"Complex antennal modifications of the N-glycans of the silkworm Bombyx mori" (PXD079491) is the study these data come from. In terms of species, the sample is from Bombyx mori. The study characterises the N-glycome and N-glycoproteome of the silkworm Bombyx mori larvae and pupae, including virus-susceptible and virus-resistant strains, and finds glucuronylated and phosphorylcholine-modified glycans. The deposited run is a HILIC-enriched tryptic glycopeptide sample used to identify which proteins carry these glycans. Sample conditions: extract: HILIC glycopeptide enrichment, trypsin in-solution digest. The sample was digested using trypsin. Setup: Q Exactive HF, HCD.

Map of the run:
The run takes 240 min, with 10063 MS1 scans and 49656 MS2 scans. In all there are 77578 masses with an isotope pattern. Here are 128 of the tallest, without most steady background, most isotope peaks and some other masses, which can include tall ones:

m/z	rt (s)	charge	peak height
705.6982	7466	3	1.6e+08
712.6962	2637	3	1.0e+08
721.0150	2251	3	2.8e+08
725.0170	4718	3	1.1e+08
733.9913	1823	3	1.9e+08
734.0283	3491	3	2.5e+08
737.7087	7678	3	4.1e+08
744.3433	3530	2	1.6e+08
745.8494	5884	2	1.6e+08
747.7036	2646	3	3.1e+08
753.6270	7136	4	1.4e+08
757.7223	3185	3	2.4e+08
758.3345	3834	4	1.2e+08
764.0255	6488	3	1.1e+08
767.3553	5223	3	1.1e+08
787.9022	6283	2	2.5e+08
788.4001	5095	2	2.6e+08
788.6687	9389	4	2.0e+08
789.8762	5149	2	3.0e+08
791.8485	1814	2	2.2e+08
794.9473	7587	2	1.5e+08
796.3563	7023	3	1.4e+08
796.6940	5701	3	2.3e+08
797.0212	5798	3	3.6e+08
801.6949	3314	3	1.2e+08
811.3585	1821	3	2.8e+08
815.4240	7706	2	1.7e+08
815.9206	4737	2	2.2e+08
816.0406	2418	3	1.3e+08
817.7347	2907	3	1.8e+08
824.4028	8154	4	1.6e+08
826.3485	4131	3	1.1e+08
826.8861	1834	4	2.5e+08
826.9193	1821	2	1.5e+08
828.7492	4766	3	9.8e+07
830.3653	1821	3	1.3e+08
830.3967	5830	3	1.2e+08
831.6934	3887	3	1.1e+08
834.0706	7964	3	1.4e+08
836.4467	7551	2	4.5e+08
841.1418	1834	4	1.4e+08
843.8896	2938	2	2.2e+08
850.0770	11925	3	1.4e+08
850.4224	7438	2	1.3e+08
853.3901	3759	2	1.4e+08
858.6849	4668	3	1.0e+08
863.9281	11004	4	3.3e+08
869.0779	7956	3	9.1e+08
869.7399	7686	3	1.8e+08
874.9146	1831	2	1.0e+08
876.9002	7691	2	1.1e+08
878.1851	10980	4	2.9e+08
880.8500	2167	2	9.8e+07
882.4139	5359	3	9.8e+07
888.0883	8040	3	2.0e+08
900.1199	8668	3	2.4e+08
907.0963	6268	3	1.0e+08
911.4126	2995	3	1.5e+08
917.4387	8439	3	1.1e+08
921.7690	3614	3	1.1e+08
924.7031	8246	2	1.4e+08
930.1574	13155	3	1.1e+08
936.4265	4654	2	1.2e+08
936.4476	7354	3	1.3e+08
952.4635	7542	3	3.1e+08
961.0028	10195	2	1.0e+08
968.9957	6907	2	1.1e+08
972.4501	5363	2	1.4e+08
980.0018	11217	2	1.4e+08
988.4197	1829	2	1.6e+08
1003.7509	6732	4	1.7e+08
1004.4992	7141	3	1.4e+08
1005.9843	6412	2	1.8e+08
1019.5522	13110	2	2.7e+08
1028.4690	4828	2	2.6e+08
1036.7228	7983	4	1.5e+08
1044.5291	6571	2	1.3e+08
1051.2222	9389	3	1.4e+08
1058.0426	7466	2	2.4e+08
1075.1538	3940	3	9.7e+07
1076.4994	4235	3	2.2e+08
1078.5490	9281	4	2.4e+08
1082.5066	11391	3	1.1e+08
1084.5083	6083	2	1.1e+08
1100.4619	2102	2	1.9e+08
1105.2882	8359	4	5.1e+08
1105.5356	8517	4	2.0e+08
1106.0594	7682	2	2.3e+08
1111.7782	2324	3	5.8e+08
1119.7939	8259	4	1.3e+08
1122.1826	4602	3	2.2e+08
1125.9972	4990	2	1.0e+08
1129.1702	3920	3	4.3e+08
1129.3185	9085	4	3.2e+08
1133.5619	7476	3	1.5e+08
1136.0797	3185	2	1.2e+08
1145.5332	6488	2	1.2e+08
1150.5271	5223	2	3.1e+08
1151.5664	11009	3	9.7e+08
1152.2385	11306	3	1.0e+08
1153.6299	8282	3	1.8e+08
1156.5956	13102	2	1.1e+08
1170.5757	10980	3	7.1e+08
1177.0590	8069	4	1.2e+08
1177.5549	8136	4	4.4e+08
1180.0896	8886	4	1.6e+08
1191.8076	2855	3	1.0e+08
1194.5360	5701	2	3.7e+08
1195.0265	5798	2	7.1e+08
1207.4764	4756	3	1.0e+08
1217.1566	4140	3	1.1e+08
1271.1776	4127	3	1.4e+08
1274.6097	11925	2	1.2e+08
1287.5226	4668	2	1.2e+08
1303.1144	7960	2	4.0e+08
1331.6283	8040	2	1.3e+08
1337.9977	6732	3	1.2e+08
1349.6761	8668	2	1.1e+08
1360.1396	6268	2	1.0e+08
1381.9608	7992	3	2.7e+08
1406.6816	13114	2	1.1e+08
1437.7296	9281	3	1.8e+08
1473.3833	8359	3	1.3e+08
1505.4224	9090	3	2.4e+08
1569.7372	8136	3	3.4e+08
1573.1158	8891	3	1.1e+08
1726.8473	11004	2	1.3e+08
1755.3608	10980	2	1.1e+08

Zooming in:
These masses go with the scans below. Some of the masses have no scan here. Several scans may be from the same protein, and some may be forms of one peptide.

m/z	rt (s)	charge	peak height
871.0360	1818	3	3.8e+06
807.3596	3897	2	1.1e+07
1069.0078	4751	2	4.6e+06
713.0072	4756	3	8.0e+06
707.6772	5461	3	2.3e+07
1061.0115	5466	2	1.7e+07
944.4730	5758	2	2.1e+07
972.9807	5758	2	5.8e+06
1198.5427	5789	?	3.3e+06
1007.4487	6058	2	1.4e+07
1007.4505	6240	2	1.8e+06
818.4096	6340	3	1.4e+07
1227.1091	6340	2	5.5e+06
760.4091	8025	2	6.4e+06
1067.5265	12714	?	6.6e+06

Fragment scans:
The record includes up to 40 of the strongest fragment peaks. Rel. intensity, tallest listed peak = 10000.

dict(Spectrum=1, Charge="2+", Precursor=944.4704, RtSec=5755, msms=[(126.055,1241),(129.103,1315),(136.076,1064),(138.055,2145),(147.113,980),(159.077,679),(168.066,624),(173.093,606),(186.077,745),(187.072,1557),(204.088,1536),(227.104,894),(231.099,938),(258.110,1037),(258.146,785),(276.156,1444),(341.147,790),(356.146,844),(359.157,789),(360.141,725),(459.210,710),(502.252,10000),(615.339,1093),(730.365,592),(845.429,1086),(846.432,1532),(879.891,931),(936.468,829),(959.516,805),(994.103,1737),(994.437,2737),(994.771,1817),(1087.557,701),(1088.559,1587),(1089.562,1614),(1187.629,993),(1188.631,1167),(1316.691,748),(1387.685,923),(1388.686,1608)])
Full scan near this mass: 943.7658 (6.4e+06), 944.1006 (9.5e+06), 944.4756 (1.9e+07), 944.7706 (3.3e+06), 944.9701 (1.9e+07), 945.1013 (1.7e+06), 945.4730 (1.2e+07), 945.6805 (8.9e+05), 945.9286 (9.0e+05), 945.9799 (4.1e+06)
Rank 1: GEATSQQVEITEIPEEK
Probability correct: 0.99
Protein: Hemolin (A0A8R2M820)
Annotated peaks: 147.113 y1+, 276.156 y2+, 502.252 y4+, 615.339 y5+, 845.429 y7+, 1087.557 y9+, 187.072 b2+, 258.110 b3+, 359.157 b4+, 129.103 y1-H2O+, 258.146 y2-H2O+, 341.147 b4-H2O+, 159.077 a2+, 356.146 internal PEE

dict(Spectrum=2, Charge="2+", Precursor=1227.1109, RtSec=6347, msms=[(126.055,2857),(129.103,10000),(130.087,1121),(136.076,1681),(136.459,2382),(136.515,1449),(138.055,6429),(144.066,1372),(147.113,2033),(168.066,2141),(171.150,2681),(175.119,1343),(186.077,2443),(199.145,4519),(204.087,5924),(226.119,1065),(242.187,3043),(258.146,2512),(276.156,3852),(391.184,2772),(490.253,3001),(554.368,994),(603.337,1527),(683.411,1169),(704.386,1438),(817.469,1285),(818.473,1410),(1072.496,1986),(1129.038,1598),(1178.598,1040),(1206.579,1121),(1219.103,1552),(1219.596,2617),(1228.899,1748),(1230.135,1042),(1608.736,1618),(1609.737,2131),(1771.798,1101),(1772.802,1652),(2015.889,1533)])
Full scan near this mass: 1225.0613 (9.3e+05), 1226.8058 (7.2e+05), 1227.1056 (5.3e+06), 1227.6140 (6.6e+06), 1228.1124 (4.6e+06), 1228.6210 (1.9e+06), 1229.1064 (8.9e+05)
Rank 1: VVIKNEYGEDESSADLTIVDEK
Probability correct: 0.90
Protein: Hemolin (A0A8R2M820)
Annotated peaks: 147.113 y1+, 276.156 y2+, 391.184 y3+, 490.253 y4+, 603.337 y5+, 704.386 y6+, 817.469 y7+, 199.145 b2+, 554.368 b5+, 683.411 b6+, 129.103 y1-H2O+, 130.087 y1-NH3+, 258.146 y2-H2O+, 171.150 a2+, 136.076 Y immonium

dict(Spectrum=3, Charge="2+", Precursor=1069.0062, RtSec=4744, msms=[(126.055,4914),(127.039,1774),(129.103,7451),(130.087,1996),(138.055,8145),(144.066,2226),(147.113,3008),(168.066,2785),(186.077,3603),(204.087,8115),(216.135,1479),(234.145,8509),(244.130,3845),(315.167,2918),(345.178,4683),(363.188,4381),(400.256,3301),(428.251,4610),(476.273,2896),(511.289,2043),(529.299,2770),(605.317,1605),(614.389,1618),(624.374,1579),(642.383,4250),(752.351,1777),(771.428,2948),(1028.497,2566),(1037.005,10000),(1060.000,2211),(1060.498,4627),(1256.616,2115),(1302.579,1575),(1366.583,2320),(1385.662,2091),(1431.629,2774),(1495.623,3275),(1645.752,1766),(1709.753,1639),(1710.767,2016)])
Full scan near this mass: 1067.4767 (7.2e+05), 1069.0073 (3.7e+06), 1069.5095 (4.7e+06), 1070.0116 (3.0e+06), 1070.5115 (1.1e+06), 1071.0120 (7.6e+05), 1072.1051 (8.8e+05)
Rank 1: KGEITIENNQEEM[+15.9949]EIESK
Probability correct: 0.99
Protein: Hemolin (A0A8R2M820)
Annotated peaks: 147.113 y1+, 234.145 y2+, 363.188 y3+, 476.273 y4+, 605.317 y5+, 752.351 y6+, 1366.583 y11+, 1495.623 y12+, 1709.753 y14+, 315.167 b3+, 428.251 b4+, 529.299 b5+, 642.383 b6+, 771.428 b7+, 1256.616 b11+, 1385.662 b12+, 129.103 y1-H2O+, 130.087 y1-NH3+, 216.135 y2-H2O+, 345.178 y3-H2O+, 1302.579 y11-CH4SO+, 1431.629 y12-CH4SO+, 1645.752 y14-CH4SO+, 511.289 b5-H2O+, 624.374 b6-H2O+, 400.256 a4+, 614.389 a6+, 1037.005 p-CH4SO++, 1060.000 p-H2O++, 1060.498 p-NH3++, 1710.767 y14+ M+1

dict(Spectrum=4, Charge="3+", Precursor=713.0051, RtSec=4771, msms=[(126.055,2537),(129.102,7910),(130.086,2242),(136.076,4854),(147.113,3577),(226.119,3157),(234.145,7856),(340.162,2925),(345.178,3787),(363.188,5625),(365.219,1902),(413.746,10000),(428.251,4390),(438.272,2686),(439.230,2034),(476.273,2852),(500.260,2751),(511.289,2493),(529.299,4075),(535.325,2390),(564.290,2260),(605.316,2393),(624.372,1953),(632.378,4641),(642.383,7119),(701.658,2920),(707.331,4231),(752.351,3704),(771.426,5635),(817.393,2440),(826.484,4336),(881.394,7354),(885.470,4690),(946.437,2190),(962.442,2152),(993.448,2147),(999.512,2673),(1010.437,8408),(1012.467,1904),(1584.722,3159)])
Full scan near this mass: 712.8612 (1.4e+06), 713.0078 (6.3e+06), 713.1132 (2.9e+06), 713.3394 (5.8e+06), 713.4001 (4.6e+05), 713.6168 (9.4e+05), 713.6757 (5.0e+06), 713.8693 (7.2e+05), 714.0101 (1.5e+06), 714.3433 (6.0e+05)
Same neutral mass as scan 3, at another charge and at about the same time. Recurring here: that scan's b6+, b7+, y1+, y2+, y3+, y4+, y5+ and y6+.
Rank 1: KGEITIENNQEEM[+15.9949]EIESK
Probability correct: 0.99
Protein: Hemolin (A0A8R2M820)
Annotated peaks: 147.113 y1+, 234.145 y2+, 363.188 y3+, 476.273 y4+, 605.316 y5+, 752.351 y6+, 881.394 y7+, 1010.437 y8+, 428.251 b4+, 529.299 b5+, 642.383 b6+, 771.426 b7+, 885.470 b8+, 999.512 b9+, 500.260 b9++, 564.290 b10++, 129.102 y1-H2O+, 130.086 y1-NH3+, 345.178 y3-H2O+, 817.393 y7-CH4SO+, 946.437 y8-CH4SO+, 511.289 b5-H2O+, 624.372 b6-H2O+, 707.331 p-NH3+++

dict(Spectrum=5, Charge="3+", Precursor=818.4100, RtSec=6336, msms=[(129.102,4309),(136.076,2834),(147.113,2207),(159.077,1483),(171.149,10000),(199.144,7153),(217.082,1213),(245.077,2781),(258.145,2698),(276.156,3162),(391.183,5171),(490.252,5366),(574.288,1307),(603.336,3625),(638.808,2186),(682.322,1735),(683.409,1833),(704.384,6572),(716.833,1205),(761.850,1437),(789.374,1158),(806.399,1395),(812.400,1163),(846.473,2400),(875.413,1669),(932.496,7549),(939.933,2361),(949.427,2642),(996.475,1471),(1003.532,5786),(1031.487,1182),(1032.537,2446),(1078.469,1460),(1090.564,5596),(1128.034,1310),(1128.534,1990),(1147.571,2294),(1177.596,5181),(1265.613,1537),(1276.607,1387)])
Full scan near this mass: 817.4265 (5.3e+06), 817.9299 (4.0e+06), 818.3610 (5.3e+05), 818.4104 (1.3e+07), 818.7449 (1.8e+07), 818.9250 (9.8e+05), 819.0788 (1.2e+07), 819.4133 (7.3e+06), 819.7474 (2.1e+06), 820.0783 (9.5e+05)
The same neutral mass as scan 2, in a different charge state and at about the same time. The peaks in common include scan 2's b2+, b6+, y1+, y2+, y3+, y4+, y5+ and y6+.
Rank 1: VVIKNEYGEDESSADLTIVDEK
Probability correct: 0.99
Protein: Hemolin (A0A8R2M820)
Annotated peaks: 147.113 y1+, 276.156 y2+, 391.183 y3+, 490.252 y4+, 603.336 y5+, 704.384 y6+, 932.496 y8+, 1003.532 y9+, 1090.564 y10+, 1177.596 y11+, 1128.034 y20++, 199.144 b2+, 683.409 b6+, 846.473 b7+, 1032.537 b9+, 1147.571 b10+, 574.288 b10++, 1276.607 b11+, 638.808 b11++, 682.322 b12++, 875.413 b16++, 129.102 y1-H2O+, 258.145 y2-H2O+, 716.833 b13-H2O++, 171.149 a2+, 812.400 p-H2O+++, 159.077 internal SA, 217.082 internal ES, 245.077 internal ED, 136.076 Y immonium, 1128.534 y20++ M+1

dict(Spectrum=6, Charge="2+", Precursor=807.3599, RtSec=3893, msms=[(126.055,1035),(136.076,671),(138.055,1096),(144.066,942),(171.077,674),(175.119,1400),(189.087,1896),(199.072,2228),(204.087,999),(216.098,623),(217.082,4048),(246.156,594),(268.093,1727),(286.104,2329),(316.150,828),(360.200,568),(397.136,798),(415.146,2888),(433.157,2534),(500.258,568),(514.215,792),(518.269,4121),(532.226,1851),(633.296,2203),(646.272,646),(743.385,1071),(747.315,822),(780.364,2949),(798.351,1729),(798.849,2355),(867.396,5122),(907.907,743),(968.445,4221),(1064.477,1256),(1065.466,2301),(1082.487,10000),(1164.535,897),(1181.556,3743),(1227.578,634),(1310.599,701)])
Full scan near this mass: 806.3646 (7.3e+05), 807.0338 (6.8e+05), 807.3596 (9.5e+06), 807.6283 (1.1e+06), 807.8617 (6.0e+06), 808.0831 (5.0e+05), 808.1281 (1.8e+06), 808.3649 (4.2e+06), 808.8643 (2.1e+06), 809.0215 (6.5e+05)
Rank 1: DTSEVNTSFDGTNAR
Probability correct: 0.99
Protein: Hemolin (A0A8R2M820)
Annotated peaks: 175.119 y1+, 246.156 y2+, 360.200 y3+, 518.269 y5+, 633.296 y6+, 780.364 y7+, 867.396 y8+, 968.445 y9+, 1082.487 y10+, 1181.556 y11+, 1310.599 y12+, 217.082 b2+, 433.157 b4+, 532.226 b5+, 646.272 b6+, 747.315 b7+, 500.258 y5-H2O+, 1064.477 y10-H2O+, 1065.466 y10-NH3+, 1164.535 y11-NH3+, 199.072 b2-H2O+, 286.104 b3-H2O+, 415.146 b4-H2O+, 514.215 b5-H2O+, 189.087 a2+, 798.351 p-H2O++, 798.849 p-NH3++, 216.098 internal NT, 316.150 internal SEV

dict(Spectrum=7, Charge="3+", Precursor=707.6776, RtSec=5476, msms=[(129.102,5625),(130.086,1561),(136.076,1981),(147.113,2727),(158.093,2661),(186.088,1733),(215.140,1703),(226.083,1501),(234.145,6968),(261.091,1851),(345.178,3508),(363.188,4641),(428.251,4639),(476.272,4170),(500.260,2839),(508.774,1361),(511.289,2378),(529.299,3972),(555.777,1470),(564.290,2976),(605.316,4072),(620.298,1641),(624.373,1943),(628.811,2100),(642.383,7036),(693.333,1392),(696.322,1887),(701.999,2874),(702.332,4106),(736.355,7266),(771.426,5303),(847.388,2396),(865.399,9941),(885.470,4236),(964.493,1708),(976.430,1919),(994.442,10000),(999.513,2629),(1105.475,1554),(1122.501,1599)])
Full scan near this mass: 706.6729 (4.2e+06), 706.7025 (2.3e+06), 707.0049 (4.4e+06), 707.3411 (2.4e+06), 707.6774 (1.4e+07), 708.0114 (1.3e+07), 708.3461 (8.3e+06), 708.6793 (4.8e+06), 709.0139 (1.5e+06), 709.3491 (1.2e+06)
Compared with scan 4, the neutral mass is about 15.98 Da lighter. Shared peaks include that scan's b9+, b9++, b10++, y1+, y2+, y3+, y4+ and y5+. Shifted by that mass: that scan's y6+ to 736.355, y7+ to 865.399, y8+ to 994.442.
Rank 1: KGEITIENNQEEMEIESK
Probability correct: 0.99
Protein: Hemolin (A0A8R2M820)
Annotated peaks: 147.113 y1+, 234.145 y2+, 363.188 y3+, 476.272 y4+, 605.316 y5+, 736.355 y6+, 865.399 y7+, 994.442 y8+, 1122.501 y9+, 847.388 y14++, 428.251 b4+, 529.299 b5+, 642.383 b6+, 771.426 b7+, 885.470 b8+, 999.513 b9+, 500.260 b9++, 564.290 b10++, 628.811 b11++, 693.333 b12++, 129.102 y1-H2O+, 130.086 y1-NH3+, 345.178 y3-H2O+, 976.430 y8-H2O+, 1105.475 y9-NH3+, 511.289 b5-H2O+, 624.373 b6-H2O+, 555.777 b10-NH3++, 620.298 b11-NH3++, 701.999 p-NH3+++, 215.140 internal IT, 261.091 internal EM, 702.332 p-NH3+++ M+1

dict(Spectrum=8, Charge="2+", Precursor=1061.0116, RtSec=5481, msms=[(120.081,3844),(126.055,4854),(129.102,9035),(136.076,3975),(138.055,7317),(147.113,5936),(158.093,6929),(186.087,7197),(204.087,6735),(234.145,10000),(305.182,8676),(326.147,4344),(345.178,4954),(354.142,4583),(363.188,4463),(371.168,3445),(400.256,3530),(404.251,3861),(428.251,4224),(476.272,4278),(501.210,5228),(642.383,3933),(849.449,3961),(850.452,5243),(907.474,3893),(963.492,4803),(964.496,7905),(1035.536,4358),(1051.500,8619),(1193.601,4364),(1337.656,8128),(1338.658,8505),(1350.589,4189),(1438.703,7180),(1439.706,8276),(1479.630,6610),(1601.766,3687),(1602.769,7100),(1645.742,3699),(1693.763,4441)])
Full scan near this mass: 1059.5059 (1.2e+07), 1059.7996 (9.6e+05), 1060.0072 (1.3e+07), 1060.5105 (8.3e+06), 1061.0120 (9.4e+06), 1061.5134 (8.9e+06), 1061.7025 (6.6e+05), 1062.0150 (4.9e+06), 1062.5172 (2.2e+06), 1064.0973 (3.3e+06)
Same neutral mass as scan 7, at another charge and at about the same time. The peaks in common include that scan's b4+, b6+, y1+, y2+, y3+ and y4+.
Rank 1: KGEITIENNQEEMEIESK
Probability correct: 0.90
Protein: Hemolin (A0A8R2M820)
Annotated peaks: 147.113 y1+, 234.145 y2+, 363.188 y3+, 476.272 y4+, 1350.589 y11+, 1479.630 y12+, 1693.763 y14+, 428.251 b4+, 642.383 b6+, 1645.742 b14+, 129.102 y1-H2O+, 345.178 y3-H2O+, 400.256 a4+

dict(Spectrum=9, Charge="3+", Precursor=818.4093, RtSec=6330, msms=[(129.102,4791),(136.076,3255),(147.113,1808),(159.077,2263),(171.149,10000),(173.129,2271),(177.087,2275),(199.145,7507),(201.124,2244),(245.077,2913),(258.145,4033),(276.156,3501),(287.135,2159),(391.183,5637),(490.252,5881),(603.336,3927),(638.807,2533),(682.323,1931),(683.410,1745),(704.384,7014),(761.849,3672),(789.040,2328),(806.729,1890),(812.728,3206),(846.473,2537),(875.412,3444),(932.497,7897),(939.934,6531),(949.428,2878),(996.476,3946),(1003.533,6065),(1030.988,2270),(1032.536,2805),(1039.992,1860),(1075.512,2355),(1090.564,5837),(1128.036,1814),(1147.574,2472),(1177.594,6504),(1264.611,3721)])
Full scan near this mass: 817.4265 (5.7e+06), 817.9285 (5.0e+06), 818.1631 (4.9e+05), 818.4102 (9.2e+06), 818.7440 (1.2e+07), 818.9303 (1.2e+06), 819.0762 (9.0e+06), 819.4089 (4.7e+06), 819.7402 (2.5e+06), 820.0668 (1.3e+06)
Same neutral mass as scan 2, at another charge and at about the same time. Shared peaks include scan 2's b2+, b6+, y1+, y2+, y3+, y4+, y5+ and y6+.
Rank 1: VVIKNEYGEDESSADLTIVDEK
Probability correct: 0.99
Protein: Hemolin (A0A8R2M820)
Annotated peaks: 147.113 y1+, 276.156 y2+, 391.183 y3+, 490.252 y4+, 603.336 y5+, 704.384 y6+, 932.497 y8+, 1003.533 y9+, 1090.564 y10+, 1177.594 y11+, 1128.036 y20++, 199.145 b2+, 683.410 b6+, 846.473 b7+, 1032.536 b9+, 1147.574 b10+, 638.807 b11++, 682.323 b12++, 875.412 b16++, 129.102 y1-H2O+, 258.145 y2-H2O+, 171.149 a2+, 812.728 p-NH3+++, 159.077 internal SA, 245.077 internal ED, 136.076 Y immonium

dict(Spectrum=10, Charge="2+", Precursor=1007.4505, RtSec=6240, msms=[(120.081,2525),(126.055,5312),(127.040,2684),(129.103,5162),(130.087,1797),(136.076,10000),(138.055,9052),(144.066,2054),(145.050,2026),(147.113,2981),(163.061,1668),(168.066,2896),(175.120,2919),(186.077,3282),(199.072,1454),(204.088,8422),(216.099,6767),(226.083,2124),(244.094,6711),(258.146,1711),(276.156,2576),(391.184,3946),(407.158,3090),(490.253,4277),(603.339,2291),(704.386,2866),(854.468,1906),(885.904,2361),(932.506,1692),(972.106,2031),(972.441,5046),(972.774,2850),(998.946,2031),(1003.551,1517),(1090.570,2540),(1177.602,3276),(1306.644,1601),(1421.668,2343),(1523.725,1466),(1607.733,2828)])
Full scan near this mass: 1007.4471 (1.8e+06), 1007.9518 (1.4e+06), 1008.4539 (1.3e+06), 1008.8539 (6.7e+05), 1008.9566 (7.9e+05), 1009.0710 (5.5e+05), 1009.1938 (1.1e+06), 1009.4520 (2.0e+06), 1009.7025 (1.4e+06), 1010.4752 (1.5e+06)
Against scan 9, this peptide measures about 439.32 Da lighter. The peaks in common include scan 9's y2+, y3+, y4+, y5+, y6+, y8+, y10+ and y11+. Shifted by that mass: scan 9's b6+ to 244.094 (b2+ here), b7+ to 407.158 (b3+ here).
Rank 1: NEYGEDESSADLTIVDEK
Probability correct: 0.99
Protein: Hemolin (A0A8R2M820)
Annotated peaks: 147.113 y1+, 276.156 y2+, 391.184 y3+, 490.253 y4+, 603.339 y5+, 704.386 y6+, 932.506 y8+, 1090.570 y10+, 1177.602 y11+, 1306.644 y12+, 1421.668 y13+, 1607.733 y15+, 885.904 y16++, 244.094 b2+, 407.158 b3+, 129.103 y1-H2O+, 130.087 y1-NH3+, 258.146 y2-H2O+, 226.083 b2-H2O+, 216.099 a2+, 136.076 Y immonium

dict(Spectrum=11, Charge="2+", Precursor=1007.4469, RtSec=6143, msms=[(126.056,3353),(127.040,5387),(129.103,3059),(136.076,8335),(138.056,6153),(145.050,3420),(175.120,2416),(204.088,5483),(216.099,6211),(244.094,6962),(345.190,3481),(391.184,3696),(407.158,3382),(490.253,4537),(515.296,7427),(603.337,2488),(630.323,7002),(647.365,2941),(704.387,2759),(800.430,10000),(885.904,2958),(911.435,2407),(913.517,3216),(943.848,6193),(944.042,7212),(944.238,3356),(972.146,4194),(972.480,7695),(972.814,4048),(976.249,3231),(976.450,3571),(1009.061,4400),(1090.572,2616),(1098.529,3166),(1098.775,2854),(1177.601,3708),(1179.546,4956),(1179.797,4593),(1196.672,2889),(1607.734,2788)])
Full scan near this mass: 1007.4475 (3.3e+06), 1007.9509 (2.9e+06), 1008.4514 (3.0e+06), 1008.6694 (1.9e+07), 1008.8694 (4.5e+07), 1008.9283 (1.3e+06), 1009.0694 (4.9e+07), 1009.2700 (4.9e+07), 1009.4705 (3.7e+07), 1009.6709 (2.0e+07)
Same precursor as scan 10, but 2 min earlier. Shared peaks include scan 10's y3+, y4+, y5+, y6+, y10+, y11+, y15+ and y16++.
Rank 1: NEYGEDESSADLTIVDEK
Probability correct: 0.90
Protein: Hemolin (A0A8R2M820)
Annotated peaks: 391.184 y3+, 490.253 y4+, 603.337 y5+, 704.387 y6+, 1090.572 y10+, 1177.601 y11+, 1607.734 y15+, 885.904 y16++, 244.094 b2+, 407.158 b3+, 129.103 y1-H2O+, 216.099 a2+, 136.076 Y immonium

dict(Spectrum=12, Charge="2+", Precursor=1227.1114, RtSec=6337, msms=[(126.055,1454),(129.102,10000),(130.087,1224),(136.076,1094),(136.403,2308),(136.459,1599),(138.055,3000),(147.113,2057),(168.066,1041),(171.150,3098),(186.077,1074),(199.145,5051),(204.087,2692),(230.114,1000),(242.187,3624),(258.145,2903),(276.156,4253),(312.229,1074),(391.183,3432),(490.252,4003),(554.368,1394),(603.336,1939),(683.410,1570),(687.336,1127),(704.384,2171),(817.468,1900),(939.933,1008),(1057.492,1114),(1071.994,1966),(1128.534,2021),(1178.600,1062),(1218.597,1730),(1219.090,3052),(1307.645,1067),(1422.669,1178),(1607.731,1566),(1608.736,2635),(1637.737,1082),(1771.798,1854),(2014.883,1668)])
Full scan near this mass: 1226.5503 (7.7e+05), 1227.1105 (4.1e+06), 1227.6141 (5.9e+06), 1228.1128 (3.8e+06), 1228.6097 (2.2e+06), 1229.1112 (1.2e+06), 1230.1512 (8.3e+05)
Same neutral mass as scan 5, at another charge and at about the same time. The peaks in common include that scan's b2+, b6+, y1+, y2+, y3+, y4+, y5+ and y6+.
Rank 1: VVIKNEYGEDESSADLTIVDEK
Probability correct: 0.99
Protein: Hemolin (A0A8R2M820)
Annotated peaks: 147.113 y1+, 276.156 y2+, 391.183 y3+, 490.252 y4+, 603.336 y5+, 704.384 y6+, 817.468 y7+, 1607.731 y15+, 199.145 b2+, 312.229 b3+, 554.368 b5+, 683.410 b6+, 129.102 y1-H2O+, 130.087 y1-NH3+, 258.145 y2-H2O+, 171.150 a2+, 1218.597 p-NH3++, 242.187 internal IK, 136.076 Y immonium, 1219.090 p-NH3++ M+1, 1608.736 y15+ M+1

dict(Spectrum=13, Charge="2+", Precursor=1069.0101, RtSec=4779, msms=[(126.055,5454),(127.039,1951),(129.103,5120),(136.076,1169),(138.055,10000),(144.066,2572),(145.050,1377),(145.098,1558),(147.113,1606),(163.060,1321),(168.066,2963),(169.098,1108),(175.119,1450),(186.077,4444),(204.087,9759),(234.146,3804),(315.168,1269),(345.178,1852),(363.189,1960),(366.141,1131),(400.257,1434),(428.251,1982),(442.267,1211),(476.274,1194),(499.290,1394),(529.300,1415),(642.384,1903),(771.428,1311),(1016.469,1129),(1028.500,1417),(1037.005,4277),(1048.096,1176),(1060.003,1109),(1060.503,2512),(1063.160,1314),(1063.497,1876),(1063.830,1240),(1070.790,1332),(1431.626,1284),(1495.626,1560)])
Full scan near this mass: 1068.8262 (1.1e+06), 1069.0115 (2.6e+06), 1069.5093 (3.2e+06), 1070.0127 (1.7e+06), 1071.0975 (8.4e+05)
The same precursor as scan 3. Recurring here: that scan's b5+, b6+, b7+, y1+, y2+, y3+, y4+ and y12+.
Rank 1: KGEITIENNQEEM[+15.9949]EIESK
Probability correct: 0.99
Protein: Hemolin (A0A8R2M820)
Annotated peaks: 147.113 y1+, 234.146 y2+, 363.189 y3+, 476.274 y4+, 1495.626 y12+, 315.168 b3+, 428.251 b4+, 529.300 b5+, 642.384 b6+, 771.428 b7+, 129.103 y1-H2O+, 345.178 y3-H2O+, 1431.626 y12-CH4SO+, 169.098 b2-NH3+, 400.257 a4+, 1037.005 p-CH4SO++, 1060.003 p-H2O++, 1060.503 p-H2O++ M+1

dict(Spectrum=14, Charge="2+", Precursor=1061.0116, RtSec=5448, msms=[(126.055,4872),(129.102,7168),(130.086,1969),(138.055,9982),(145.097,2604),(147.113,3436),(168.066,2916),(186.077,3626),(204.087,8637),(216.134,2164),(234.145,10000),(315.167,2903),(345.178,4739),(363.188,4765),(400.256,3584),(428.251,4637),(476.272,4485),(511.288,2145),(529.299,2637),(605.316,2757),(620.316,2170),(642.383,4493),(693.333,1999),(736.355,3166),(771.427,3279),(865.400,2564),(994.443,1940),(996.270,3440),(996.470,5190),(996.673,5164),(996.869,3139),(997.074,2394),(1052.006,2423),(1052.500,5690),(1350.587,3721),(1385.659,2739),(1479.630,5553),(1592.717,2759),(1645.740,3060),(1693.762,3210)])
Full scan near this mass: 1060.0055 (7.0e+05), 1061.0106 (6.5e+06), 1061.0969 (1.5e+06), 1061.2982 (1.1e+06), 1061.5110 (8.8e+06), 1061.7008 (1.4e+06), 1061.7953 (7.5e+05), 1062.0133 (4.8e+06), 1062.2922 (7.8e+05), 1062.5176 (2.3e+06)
Same precursor as scan 8. Shared peaks include that scan's b14+, y1+, y2+, y3+, y4+, y11+, y12+ and y14+.
Rank 1: KGEITIENNQEEMEIESK
Probability correct: 0.99
Protein: Hemolin (A0A8R2M820)
Annotated peaks: 147.113 y1+, 234.145 y2+, 363.188 y3+, 476.272 y4+, 605.316 y5+, 736.355 y6+, 865.400 y7+, 994.443 y8+, 1350.587 y11+, 1479.630 y12+, 1592.717 y13+, 1693.762 y14+, 315.167 b3+, 428.251 b4+, 529.299 b5+, 642.383 b6+, 771.427 b7+, 1385.659 b12+, 693.333 b12++, 1645.740 b14+, 129.102 y1-H2O+, 130.086 y1-NH3+, 216.134 y2-H2O+, 345.178 y3-H2O+, 511.288 b5-H2O+, 400.256 a4+, 1052.006 p-H2O++, 1052.500 p-NH3++

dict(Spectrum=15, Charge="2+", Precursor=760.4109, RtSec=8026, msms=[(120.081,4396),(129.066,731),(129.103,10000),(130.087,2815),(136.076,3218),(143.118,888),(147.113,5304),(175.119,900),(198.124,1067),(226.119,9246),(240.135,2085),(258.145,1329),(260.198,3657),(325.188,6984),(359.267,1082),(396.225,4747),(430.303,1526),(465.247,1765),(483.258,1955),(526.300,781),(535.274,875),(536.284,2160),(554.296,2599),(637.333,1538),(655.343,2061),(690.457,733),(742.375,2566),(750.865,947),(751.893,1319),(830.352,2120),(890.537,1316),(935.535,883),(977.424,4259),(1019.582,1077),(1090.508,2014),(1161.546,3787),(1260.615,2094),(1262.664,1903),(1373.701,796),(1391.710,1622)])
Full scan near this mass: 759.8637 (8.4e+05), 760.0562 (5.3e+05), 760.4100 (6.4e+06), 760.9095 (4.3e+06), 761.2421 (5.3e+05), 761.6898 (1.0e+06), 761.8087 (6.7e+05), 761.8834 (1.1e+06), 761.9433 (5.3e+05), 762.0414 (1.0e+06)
Rank 1: KENEEAEFIAVLK
Probability correct: 0.99
Protein: Hemolin (A0A8R2M820)
Annotated peaks: 147.113 y1+, 260.198 y2+, 359.267 y3+, 430.303 y4+, 690.457 y6+, 890.537 y8+, 1019.582 y9+, 1262.664 y11+, 1391.710 y12+, 258.145 b2+, 830.352 b7+, 977.424 b8+, 1090.508 b9+, 1161.546 b10+, 1260.615 b11+, 1373.701 b12+, 129.103 y1-H2O+, 130.087 y1-NH3+, 240.135 b2-H2O+, 751.893 p-NH3++, 120.081 F immonium

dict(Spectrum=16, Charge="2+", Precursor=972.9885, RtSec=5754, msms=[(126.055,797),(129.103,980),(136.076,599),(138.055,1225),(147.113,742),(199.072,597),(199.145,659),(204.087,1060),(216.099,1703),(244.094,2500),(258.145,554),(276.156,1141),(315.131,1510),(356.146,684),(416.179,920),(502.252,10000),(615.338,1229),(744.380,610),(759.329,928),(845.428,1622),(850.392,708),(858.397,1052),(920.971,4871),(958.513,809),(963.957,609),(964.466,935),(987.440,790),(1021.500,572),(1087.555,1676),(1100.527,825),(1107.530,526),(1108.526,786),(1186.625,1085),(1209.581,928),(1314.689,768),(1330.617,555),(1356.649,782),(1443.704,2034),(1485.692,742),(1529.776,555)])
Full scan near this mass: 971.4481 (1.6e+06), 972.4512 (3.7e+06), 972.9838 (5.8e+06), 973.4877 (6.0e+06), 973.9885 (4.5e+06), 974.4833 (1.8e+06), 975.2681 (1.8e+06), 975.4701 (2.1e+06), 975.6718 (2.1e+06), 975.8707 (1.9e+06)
Compared with scan 1, the neutral mass is about 57.04 Da heavier. Recurring here: that scan's y1+, y2+, y4+, y5+, y7+ and y9+.
Rank 1: [+57.0215]-GEATSQQVEITEIPEEK
Probability correct: 0.70
Other candidates: something else (prob. 0.30)
Protein: Hemolin (A0A8R2M820), if the peptide is right
Annotated peaks: 147.113 y1+, 276.156 y2+, 502.252 y4+, 615.338 y5+, 744.380 y6+, 845.428 y7+, 958.513 y8+, 1087.555 y9+, 1186.625 y10+, 1314.689 y11+, 1529.776 y13+, 244.094 b2+, 315.131 b3+, 416.179 b4+, 759.329 b7+, 858.397 b8+, 987.440 b9+, 1100.527 b10+, 1330.617 b12+, 1443.704 b13+, 129.103 y1-H2O+, 258.145 y2-H2O+, 216.099 a2+, 964.466 p-NH3++, 356.146 internal PEE

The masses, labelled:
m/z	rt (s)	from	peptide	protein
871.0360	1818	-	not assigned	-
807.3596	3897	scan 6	DTSEVNTSFDGTNAR	Hemolin (A0A8R2M820)
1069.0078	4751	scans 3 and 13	KGEITIENNQEEM[+15.9949]EIESK	Hemolin (A0A8R2M820)
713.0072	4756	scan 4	KGEITIENNQEEM[+15.9949]EIESK	Hemolin (A0A8R2M820)
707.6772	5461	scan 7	KGEITIENNQEEMEIESK	Hemolin (A0A8R2M820)
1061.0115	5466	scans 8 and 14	KGEITIENNQEEMEIESK	Hemolin (A0A8R2M820)
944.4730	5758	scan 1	GEATSQQVEITEIPEEK	Hemolin (A0A8R2M820)
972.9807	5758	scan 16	[+57.0215]-GEATSQQVEITEIPEEK (uncertain)	Hemolin (A0A8R2M820), if the peptide is right
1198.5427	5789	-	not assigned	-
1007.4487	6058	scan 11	NEYGEDESSADLTIVDEK	Hemolin (A0A8R2M820)
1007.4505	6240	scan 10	NEYGEDESSADLTIVDEK	Hemolin (A0A8R2M820)
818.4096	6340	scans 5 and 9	VVIKNEYGEDESSADLTIVDEK	Hemolin (A0A8R2M820)
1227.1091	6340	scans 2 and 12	VVIKNEYGEDESSADLTIVDEK	Hemolin (A0A8R2M820)
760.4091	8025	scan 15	KENEEAEFIAVLK	Hemolin (A0A8R2M820)
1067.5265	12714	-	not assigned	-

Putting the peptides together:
- Scans 1, 2, 3, 4, 5, 6, 7, 8, 9, 10, 11, 12, 13, 14 and 15: 6 peptides of Hemolin (A0A8R2M820). These scans cover residues 723-739, 755-767, 786-800, 816-837 and 904-921 of its 9878 residues. Scan 16 may belong here too.